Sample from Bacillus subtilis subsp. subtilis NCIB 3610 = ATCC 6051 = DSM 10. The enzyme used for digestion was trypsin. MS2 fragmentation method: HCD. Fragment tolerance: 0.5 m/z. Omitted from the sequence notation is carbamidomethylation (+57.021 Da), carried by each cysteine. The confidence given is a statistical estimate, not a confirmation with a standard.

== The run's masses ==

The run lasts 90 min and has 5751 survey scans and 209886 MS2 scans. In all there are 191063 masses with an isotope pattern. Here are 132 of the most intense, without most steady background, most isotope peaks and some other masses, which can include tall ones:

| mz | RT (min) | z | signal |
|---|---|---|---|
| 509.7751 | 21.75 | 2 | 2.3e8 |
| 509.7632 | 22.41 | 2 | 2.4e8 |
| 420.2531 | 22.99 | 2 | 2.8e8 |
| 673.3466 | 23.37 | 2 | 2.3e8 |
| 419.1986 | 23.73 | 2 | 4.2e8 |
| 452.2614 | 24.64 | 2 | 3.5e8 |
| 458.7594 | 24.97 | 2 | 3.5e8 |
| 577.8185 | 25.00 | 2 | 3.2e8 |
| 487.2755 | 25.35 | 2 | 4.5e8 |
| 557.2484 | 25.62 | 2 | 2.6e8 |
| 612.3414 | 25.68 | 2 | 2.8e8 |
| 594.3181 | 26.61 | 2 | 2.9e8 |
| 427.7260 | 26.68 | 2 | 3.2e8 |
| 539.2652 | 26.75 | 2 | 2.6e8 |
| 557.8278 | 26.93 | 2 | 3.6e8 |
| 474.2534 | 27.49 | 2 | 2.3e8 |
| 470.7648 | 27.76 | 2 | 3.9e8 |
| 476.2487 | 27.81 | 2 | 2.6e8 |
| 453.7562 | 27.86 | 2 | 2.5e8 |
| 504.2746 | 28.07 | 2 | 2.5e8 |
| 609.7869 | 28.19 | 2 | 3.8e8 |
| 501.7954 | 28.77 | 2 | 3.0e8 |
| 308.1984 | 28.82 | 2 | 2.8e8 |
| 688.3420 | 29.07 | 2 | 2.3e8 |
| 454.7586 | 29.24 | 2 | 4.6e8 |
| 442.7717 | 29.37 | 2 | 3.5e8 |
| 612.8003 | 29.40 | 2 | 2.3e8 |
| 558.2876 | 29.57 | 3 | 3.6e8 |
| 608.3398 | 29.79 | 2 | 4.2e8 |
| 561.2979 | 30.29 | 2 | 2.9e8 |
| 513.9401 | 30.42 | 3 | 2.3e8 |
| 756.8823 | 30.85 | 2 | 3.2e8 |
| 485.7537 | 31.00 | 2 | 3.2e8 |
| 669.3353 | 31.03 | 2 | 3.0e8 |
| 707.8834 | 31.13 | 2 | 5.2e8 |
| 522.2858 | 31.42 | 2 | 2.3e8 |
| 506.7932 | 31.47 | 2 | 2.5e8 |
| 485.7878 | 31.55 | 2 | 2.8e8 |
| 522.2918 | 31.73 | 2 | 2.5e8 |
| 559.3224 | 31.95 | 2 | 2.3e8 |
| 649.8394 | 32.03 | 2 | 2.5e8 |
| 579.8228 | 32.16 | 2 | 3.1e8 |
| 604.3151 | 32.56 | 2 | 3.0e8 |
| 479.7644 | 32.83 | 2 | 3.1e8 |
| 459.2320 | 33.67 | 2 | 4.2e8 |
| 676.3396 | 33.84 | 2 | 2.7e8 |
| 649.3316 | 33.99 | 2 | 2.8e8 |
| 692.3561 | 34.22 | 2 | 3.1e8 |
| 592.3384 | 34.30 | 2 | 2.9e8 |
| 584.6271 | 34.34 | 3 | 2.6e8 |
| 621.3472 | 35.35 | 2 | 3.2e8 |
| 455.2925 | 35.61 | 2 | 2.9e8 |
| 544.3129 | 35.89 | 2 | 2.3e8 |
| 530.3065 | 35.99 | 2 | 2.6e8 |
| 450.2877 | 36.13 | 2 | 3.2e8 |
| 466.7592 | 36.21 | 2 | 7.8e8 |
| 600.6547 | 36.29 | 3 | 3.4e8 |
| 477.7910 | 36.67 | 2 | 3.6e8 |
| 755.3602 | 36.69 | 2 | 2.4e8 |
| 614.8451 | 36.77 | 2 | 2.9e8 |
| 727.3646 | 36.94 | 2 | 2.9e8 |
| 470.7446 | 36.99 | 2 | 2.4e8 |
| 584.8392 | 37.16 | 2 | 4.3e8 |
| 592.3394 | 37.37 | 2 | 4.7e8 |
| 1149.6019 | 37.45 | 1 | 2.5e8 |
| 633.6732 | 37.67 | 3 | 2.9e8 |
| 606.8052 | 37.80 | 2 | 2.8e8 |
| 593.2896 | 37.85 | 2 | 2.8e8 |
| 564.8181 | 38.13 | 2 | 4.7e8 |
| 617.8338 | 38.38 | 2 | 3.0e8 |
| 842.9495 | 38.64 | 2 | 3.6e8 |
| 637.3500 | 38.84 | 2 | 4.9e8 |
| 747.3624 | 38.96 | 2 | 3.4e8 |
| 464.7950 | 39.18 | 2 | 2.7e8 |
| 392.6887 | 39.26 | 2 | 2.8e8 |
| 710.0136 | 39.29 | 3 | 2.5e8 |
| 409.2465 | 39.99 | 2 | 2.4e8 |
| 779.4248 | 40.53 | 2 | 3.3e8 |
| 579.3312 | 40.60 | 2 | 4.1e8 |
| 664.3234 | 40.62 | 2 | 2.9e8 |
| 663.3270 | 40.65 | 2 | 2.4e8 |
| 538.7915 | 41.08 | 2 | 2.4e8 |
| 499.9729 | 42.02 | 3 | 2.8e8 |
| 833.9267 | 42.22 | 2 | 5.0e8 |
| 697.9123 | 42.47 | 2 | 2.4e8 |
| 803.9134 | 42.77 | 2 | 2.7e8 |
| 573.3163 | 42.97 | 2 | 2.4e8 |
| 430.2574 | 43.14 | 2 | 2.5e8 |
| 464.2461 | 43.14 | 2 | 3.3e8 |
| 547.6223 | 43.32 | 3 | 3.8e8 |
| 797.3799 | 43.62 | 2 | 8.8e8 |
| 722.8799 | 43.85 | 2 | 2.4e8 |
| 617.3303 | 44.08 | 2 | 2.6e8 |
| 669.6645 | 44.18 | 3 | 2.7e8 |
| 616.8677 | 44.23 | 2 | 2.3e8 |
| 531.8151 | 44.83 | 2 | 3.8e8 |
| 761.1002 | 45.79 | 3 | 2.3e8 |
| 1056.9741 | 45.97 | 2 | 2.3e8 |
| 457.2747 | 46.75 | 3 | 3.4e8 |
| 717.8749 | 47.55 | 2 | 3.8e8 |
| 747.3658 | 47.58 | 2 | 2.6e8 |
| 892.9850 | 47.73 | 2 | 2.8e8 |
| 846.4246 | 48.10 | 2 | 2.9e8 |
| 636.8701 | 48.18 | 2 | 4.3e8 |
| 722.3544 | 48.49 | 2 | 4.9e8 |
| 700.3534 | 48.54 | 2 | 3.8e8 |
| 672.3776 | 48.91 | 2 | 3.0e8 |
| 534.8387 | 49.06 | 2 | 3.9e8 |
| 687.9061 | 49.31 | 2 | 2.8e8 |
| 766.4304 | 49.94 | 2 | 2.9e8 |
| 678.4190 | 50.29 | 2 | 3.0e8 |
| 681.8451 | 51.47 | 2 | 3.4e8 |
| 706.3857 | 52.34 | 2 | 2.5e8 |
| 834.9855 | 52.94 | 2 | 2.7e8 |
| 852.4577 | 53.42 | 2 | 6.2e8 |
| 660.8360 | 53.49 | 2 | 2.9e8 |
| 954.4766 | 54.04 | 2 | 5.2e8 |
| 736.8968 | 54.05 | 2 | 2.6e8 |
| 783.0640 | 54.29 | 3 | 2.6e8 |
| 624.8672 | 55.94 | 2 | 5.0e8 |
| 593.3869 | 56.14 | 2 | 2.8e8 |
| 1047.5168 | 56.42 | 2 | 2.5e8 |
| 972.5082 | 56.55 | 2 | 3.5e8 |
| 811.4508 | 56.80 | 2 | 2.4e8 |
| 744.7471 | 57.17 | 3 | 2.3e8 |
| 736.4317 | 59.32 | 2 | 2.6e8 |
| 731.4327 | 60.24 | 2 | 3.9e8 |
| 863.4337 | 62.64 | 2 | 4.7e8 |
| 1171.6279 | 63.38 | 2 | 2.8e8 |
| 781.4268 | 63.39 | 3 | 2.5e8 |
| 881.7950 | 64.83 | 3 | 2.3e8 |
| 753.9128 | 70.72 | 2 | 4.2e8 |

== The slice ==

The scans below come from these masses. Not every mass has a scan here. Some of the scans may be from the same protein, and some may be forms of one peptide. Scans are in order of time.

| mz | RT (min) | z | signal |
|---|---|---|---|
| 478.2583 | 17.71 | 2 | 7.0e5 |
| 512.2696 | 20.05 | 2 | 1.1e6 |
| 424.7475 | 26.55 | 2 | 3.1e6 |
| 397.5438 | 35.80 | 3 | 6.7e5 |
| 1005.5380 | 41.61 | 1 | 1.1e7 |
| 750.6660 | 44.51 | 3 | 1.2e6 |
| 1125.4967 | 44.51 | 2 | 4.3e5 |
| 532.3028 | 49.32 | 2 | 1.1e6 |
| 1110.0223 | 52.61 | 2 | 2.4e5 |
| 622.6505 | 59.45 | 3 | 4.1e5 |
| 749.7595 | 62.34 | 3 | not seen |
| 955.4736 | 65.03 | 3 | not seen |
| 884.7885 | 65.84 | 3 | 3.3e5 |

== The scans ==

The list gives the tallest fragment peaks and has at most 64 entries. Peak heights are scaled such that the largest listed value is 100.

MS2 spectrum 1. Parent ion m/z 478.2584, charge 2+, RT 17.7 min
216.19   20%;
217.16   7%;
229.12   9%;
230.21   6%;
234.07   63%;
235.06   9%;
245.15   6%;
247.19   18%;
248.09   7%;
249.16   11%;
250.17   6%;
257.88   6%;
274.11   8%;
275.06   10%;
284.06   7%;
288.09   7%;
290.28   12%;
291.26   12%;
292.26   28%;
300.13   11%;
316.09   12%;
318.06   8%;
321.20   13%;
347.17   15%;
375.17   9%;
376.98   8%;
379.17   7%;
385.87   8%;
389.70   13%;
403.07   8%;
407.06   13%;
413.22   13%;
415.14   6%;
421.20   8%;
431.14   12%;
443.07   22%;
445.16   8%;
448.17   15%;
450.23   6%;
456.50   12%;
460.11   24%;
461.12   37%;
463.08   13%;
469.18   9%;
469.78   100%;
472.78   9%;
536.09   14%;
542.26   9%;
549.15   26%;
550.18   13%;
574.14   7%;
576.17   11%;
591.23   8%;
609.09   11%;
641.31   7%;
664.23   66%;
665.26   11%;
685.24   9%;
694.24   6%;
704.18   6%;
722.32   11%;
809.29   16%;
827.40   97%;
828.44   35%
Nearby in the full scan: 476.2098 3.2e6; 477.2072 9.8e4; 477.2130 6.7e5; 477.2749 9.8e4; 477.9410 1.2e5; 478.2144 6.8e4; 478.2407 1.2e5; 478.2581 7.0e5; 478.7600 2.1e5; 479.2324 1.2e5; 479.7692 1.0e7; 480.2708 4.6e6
Fragment assignments: 234.07 -> y2 +SK; 347.17 -> y3 +I; 448.17 -> y4 +T; 549.15 -> y5 +T; 664.23 -> y6 +D; 827.40 -> y7 +Y; 407.06 -> b3 +KYD; 722.32 -> b6 +TTI; 809.29 -> b7 +S; 431.14 -> y4-NH3; 274.11 -> b2-H2O; 275.06 -> b2-NH3; 591.23 -> b5-H2O; 704.18 -> b6-H2O; 379.17 -> a3; 694.24 -> a6; 469.18 -> prec-H2O 2+; 665.26 -> y6 M+1; 828.44 -> y7 M+1
Candidate peptides:
  KYDTTISK (99%)
Protein: Probable peptidoglycan endopeptidase LytE (lytE, P54421)

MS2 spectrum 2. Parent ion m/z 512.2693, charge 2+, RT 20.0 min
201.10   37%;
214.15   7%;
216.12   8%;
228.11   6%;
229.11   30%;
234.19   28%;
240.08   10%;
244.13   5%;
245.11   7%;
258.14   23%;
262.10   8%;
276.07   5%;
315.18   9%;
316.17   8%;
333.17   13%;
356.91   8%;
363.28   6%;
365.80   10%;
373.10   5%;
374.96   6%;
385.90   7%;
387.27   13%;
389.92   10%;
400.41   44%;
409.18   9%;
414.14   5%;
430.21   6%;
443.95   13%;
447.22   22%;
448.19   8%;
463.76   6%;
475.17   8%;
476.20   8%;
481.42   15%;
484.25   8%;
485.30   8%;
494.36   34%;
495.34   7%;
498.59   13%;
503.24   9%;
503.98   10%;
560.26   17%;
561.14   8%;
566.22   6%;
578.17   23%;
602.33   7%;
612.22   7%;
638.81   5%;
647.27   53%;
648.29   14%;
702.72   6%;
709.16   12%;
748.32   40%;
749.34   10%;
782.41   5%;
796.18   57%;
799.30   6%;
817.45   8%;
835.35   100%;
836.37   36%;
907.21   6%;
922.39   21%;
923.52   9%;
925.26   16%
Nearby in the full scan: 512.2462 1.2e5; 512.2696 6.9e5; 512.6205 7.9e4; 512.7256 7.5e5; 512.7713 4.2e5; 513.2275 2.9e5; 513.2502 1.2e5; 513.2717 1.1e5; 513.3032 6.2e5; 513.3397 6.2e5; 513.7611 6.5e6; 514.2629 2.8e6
Fragment assignments: 234.19 -> y2 +SK; 333.17 -> y3 +V; 447.22 -> y4 +N; 560.26 -> y5 +L; 647.27 -> y6 +S; 748.32 -> y7 +T; 835.35 -> y8 +S; 922.39 -> y9 +S; 276.07 -> b3 +TSS; 430.21 -> y4-NH3; 315.18 -> y3-H2O or y6-H2O 2+; 503.24 -> prec-H2O 2+; 448.19 -> y4 M+1; 561.14 -> y5 M+1; 648.29 -> y6 M+1; 749.34 -> y7 M+1; 836.37 -> y8 M+1; 923.52 -> y9 M+1
Candidate peptides:
  TSSTSLNVSK (99%)
Protein: Probable peptidoglycan endopeptidase LytE (lytE, P54421)

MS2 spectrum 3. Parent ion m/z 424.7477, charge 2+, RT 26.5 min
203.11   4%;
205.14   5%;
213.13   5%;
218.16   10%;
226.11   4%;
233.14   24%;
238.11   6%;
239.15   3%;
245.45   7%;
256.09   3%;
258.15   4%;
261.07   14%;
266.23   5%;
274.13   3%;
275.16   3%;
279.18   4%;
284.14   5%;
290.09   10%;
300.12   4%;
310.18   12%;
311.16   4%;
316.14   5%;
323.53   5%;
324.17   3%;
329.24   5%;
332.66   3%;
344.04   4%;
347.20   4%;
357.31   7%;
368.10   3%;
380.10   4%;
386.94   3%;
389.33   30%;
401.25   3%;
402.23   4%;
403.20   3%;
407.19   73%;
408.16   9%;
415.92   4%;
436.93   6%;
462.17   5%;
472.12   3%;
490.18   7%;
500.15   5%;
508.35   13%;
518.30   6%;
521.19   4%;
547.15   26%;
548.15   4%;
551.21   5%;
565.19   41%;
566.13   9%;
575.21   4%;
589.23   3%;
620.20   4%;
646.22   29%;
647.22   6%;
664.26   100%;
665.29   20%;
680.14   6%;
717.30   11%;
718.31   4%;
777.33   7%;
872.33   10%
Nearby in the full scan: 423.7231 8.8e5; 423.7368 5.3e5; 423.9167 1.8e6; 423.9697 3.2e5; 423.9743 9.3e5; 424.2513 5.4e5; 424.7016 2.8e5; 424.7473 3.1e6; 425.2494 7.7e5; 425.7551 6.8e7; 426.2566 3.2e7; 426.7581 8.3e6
Fragment assignments: 310.18 -> y2 +YK; 407.19 -> y3 +P; 508.35 -> y4 +T; 565.19 -> y5 +G; 664.26 -> y6 +V; 777.33 -> y7 +L; 284.14 -> b3 +ALV; 490.18 -> y4-H2O; 547.15 -> y5-H2O; 646.22 -> y6-H2O; 266.23 -> b3-H2O; 521.19 -> b6-H2O; 256.09 -> a3; 389.33 -> y7 2+ or y3-H2O; 408.16 -> y3 M+1; 566.13 -> y5 M+1; 665.29 -> y6 M+1
Candidate peptides:
  ALVGTPYK (99%)
Protein: Probable peptidoglycan endopeptidase LytE (lytE, P54421)

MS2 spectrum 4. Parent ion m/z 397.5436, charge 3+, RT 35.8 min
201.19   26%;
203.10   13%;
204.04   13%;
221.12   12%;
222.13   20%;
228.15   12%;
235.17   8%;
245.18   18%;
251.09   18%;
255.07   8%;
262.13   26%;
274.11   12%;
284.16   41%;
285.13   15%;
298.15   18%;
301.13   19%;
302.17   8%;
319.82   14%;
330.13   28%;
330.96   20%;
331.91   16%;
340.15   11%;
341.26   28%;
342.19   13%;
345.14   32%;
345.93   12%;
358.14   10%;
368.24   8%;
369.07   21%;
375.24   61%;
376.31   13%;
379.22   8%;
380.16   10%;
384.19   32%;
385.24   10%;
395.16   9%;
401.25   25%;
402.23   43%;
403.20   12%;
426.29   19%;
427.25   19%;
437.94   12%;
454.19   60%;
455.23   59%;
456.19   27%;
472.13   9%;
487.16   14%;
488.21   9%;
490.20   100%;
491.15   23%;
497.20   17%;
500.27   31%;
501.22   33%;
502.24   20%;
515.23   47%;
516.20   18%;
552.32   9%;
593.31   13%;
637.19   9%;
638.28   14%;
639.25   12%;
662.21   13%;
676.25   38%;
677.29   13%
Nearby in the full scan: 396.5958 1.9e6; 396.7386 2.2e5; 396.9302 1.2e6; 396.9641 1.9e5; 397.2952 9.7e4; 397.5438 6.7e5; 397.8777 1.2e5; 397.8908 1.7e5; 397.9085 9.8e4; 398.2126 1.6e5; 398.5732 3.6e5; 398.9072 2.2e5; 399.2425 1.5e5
Fragment assignments: 262.13 -> y2 +SR; 375.24 -> y3 +L; 490.20 -> y4 +D; 676.25 -> y5 +W; 395.16 -> y6 2+ +L; 301.13 -> b3 +KGD; 402.23 -> b4 +T; 515.23 -> b5 +L; 358.14 -> y3-NH3; 384.19 -> b4-H2O; 376.31 -> y3 M+1; 385.24 -> b4-H2O M+1; 403.20 -> b4 M+1; 491.15 -> y4 M+1; 516.20 -> b5 M+1; 677.29 -> y5 M+1
Candidate peptides:
  KGDTLWDLSR (99%)
Protein: Probable peptidoglycan endopeptidase LytE (lytE, P54421)

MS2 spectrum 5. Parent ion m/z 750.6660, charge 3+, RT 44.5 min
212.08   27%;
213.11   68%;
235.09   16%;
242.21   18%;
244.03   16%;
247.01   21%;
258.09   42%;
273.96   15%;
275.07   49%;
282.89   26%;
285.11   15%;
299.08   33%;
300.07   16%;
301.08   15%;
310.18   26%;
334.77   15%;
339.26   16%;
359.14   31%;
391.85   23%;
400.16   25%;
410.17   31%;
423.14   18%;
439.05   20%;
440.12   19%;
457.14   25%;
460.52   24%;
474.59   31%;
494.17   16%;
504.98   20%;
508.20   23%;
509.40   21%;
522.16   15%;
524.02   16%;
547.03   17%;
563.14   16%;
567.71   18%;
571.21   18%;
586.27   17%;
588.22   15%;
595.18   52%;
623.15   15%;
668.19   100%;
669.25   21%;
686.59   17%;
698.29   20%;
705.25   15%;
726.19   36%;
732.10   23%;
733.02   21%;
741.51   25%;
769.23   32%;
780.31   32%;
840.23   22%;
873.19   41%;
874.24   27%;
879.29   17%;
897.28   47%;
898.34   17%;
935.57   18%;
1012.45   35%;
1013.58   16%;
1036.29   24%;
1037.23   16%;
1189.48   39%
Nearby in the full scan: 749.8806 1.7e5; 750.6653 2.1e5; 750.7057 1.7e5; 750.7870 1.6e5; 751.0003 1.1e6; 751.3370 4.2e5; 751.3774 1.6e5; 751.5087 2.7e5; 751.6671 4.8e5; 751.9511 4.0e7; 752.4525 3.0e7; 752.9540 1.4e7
Fragment assignments: 310.18 -> y2 +YK; 457.14 -> y3 +F; 571.21 -> y4 +N; 668.19 -> y5 +P; 334.77 -> y5 2+; 769.23 -> y6 +T; 1012.45 -> y9 +DGA; 726.19 -> b5; 873.19 -> b6 +F; 1036.29 -> b7 +Y; 741.51 -> b12 2+; 879.29 -> y8-H2O; 299.08 -> a2; 840.23 -> y7 or b14 2+; 897.28 -> y8 or b15 2+; 669.25 -> y5 M+1; 874.24 -> b6 M+1; 1013.58 -> y9 M+1; 1037.23 -> b7 M+1
Candidate peptides:
  YYDHFFYTTDGATPNFYK (99%)
Protein: Putative adenine deaminase YerA (yerA, O34909)

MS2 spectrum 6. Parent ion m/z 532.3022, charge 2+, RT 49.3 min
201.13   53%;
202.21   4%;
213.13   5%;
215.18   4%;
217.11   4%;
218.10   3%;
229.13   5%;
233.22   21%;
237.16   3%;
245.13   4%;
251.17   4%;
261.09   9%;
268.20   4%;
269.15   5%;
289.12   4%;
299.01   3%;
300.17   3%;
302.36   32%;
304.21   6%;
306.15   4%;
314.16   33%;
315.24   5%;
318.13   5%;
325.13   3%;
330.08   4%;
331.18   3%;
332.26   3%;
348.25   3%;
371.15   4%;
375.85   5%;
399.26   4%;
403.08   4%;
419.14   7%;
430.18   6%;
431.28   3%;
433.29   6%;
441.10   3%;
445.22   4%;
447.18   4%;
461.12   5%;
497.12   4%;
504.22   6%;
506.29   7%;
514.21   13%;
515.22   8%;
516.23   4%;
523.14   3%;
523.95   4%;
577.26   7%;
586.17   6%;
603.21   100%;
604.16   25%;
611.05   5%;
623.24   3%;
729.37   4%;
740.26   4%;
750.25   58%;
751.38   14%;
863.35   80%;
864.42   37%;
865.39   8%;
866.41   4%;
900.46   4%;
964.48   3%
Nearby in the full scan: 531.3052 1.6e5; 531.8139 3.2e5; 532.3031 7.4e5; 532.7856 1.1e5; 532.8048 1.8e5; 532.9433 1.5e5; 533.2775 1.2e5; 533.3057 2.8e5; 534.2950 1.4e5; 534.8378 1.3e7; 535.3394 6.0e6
Fragment assignments: 306.15 -> y2 +MR; 419.14 -> y3 +I; 603.21 -> y5 +PS; 302.36 -> y5 2+; 750.25 -> y6 +F; 863.35 -> y7 +L; 201.13 -> b2 +TV; 314.16 -> b3 +L; 461.12 -> b4 +F; 289.12 -> y2-NH3; 586.17 -> y5-NH3; 740.26 -> b7-H2O; 604.16 -> y5 M+1; 751.38 -> y6 M+1; 864.42 -> y7 M+1
Candidate peptides:
  TVLFPSIMR (99%)
Protein: Putative adenine deaminase YerA (yerA, O34909)

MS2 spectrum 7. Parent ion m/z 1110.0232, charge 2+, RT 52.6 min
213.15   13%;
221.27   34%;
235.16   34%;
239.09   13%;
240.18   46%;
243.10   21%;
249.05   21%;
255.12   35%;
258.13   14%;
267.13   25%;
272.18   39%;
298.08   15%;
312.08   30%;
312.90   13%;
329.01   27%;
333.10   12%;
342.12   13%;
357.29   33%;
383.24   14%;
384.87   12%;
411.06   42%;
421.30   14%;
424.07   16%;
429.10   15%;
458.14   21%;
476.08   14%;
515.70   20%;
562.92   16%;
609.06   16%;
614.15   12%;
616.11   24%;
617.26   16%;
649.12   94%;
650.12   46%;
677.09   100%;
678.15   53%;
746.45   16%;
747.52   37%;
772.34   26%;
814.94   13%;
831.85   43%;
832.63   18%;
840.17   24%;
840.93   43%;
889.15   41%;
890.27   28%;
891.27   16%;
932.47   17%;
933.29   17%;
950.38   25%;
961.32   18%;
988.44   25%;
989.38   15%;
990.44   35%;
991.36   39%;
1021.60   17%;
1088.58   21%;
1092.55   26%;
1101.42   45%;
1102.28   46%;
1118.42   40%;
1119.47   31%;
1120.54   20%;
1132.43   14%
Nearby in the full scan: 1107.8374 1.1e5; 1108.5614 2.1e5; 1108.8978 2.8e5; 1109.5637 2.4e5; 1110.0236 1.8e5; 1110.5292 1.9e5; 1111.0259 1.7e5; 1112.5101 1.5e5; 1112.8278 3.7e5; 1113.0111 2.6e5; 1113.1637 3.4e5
Fragment assignments: 272.18 -> y2 +PR; 458.14 -> y3 +W; 616.11 -> y5 +TG; 747.52 -> y6 +M; 990.44 -> y9 +GGE; 1118.42 -> y10 +Q; 961.32 -> y17 2+; 298.08 -> b2 +[Gln->pyro-Glu]-QW; 411.06 -> b3 +I; 677.09 -> b5 +EH; 889.15 -> b7 +PD; 988.44 -> b8 +V; 383.24 -> a3; 678.15 -> b5 M+1; 890.27 -> b7 M+1; 989.38 -> b8 M+1; 1119.47 -> y10 M+1
Candidate peptides:
  [Gln->pyro-Glu]-QWIEHPDVIQGGEMTGWPR (99%)
Protein: Putative adenine deaminase YerA (yerA, O34909)

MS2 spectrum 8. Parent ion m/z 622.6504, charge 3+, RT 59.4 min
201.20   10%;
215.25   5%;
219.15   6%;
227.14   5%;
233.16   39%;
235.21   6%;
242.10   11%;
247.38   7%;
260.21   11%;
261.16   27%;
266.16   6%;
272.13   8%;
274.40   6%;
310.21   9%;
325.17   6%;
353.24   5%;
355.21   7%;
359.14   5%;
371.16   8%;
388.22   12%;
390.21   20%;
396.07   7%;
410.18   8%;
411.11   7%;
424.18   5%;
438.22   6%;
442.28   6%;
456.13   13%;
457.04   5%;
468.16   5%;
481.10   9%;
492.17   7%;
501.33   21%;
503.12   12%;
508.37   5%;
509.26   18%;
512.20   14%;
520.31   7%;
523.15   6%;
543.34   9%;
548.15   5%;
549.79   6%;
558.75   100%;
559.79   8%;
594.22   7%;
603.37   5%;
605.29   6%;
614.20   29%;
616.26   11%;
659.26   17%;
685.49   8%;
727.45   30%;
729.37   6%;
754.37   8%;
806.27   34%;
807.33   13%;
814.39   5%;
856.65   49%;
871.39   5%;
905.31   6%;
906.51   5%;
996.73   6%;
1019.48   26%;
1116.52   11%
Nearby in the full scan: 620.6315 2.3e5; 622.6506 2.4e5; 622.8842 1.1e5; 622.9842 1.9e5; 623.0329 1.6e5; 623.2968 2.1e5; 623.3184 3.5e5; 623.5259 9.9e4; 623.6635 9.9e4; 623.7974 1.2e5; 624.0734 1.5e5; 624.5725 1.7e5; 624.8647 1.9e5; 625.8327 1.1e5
Fragment assignments: 310.21 -> y2 +YK; 512.20 -> y4 +TT; 659.26 -> y5 +F; 806.27 -> y6 +F; 905.31 -> y7 +V; 754.37 -> y13 2+; 201.20 -> b2 +SI; 272.13 -> b3 +A; 359.14 -> b4 +S; 456.13 -> b5 +P; 543.34 -> b6 +S; 814.39 -> b9 +VGD; 481.10 -> b10 2+ +F; 438.22 -> b5-H2O; 614.20 -> a7; 457.04 -> b5 M+1; 807.33 -> y6 M+1
Candidate peptides:
  SIASPSVGDFVFFTTYK (99%)
Protein: Probable peptidoglycan endopeptidase LytE (lytE, P54421)

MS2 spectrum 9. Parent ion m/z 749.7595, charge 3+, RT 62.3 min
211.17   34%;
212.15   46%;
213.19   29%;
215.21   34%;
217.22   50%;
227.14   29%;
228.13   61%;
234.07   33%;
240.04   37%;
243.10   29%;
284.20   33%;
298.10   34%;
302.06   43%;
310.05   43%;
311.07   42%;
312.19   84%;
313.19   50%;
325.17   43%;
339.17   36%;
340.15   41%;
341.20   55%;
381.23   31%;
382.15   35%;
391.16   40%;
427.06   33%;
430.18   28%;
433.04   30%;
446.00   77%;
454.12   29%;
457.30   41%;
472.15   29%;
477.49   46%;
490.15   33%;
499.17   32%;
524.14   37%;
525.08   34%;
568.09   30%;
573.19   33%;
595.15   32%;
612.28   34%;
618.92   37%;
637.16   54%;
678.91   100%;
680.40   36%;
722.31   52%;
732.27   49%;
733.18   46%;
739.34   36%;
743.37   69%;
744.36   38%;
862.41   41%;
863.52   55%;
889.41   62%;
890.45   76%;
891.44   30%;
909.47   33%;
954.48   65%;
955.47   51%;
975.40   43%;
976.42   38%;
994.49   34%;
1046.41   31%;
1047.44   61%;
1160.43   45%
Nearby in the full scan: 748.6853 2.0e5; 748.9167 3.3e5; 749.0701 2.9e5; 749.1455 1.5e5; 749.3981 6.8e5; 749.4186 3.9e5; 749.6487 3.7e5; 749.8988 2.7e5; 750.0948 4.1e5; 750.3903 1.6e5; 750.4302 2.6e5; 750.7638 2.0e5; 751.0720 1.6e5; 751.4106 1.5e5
Fragment assignments: 234.07 -> y2 +SK; 446.00 -> y4 +VL; 743.37 -> y7 +PVT; 954.48 -> y9 +PN; 499.17 -> b5; 612.28 -> b6 +I; 744.36 -> y7 M+1
Candidate peptides:
  LASLNILEDPLNPNPVTVLSK (90%)
Protein: Putative adenine deaminase YerA (yerA, O34909)

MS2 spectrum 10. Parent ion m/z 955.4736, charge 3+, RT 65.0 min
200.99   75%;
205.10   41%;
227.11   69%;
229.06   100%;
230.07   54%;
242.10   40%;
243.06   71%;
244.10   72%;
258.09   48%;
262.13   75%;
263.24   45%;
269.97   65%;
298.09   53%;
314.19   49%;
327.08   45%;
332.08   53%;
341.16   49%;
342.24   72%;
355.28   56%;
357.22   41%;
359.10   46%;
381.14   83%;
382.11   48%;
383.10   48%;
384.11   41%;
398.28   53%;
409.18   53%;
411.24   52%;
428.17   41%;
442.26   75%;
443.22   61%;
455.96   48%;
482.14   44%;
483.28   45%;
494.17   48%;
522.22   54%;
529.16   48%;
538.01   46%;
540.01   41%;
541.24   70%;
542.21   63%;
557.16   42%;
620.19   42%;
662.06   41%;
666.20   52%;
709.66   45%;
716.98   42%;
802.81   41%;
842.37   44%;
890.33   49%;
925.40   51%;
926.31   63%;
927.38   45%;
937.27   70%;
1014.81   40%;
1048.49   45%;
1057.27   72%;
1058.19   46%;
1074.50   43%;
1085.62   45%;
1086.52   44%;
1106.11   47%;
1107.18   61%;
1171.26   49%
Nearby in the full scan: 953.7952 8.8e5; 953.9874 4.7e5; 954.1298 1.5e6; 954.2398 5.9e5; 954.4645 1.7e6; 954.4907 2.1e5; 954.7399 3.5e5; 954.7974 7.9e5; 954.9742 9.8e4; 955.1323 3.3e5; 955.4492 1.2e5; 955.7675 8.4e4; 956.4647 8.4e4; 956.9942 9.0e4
Fragment assignments: no assignments
Candidate peptides: no confident match

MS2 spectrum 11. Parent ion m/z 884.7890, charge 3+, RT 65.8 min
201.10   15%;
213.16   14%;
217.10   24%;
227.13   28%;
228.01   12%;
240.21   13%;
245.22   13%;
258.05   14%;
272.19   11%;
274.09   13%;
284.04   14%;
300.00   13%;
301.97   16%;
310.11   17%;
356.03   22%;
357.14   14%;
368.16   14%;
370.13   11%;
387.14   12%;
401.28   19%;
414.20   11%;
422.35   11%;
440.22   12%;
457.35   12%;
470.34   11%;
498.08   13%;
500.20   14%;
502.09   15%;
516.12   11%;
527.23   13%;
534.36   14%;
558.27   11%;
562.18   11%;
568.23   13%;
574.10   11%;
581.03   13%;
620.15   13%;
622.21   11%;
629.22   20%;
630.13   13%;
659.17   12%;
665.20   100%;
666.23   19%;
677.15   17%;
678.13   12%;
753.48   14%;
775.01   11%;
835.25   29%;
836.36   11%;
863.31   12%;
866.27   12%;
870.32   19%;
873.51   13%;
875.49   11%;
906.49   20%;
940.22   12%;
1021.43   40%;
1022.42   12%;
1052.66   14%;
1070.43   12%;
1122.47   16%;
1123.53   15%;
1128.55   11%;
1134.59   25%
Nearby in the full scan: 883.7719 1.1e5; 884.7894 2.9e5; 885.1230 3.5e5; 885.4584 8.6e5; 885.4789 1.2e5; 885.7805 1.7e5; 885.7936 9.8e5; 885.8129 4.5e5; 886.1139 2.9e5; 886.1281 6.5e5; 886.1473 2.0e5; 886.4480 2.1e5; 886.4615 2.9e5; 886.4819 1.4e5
Fragment assignments: 310.11 -> y2 +YK; 568.23 -> y4 +EE; 665.20 -> y5 +P; 835.25 -> y7 +GI; 906.49 -> y8 +A; 1021.43 -> y9 +D; 1134.59 -> y10 +L; 227.13 -> b2 +IL; 500.20 -> b5 +ADS; 629.22 -> b6 +E; 870.32 -> b8 +IQ; 1070.43 -> b10 +SL; 666.23 -> y5 M+1; 836.36 -> y7 M+1; 1022.42 -> y9 M+1
Candidate peptides:
  ILADSEIQSLGPFFLDAGIPEEYK (99%)
Protein: Uncharacterized EAL-domain containing protein YkuI (ykuI, O35014)

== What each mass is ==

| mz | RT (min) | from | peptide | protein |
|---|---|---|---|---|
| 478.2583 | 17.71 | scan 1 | KYDTTISK | lytE |
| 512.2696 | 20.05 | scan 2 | TSSTSLNVSK | lytE |
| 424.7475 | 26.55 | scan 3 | ALVGTPYK | lytE |
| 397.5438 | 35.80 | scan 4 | KGDTLWDLSR | lytE |
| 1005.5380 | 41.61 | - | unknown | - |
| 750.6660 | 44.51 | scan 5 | YYDHFFYTTDGATPNFYK | yerA |
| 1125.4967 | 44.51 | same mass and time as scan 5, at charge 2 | YYDHFFYTTDGATPNFYK | yerA |
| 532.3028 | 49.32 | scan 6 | TVLFPSIMR | yerA |
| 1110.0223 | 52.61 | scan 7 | [Gln->pyro-Glu]-QWIEHPDVIQGGEMTGWPR | yerA |
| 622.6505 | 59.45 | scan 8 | SIASPSVGDFVFFTTYK | lytE |
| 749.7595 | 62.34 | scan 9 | LASLNILEDPLNPNPVTVLSK | yerA |
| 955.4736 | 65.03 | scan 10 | unknown | - |
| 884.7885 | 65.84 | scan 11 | ILADSEIQSLGPFFLDAGIPEEYK | ykuI |

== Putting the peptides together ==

- Scans 1, 2, 3, 4 and 8: 5 peptides of Probable peptidoglycan endopeptidase LytE (lytE, P54421). These scans cover residues 32-49, 213-222, 229-236 and 275-291 of its 334 residues.
- Scans 5, 6, 7 and 9: 4 peptides of Putative adenine deaminase YerA (yerA, O34909). These scans cover residues 167-185, 274-291, 338-358 and 572-580 of its 580 residues.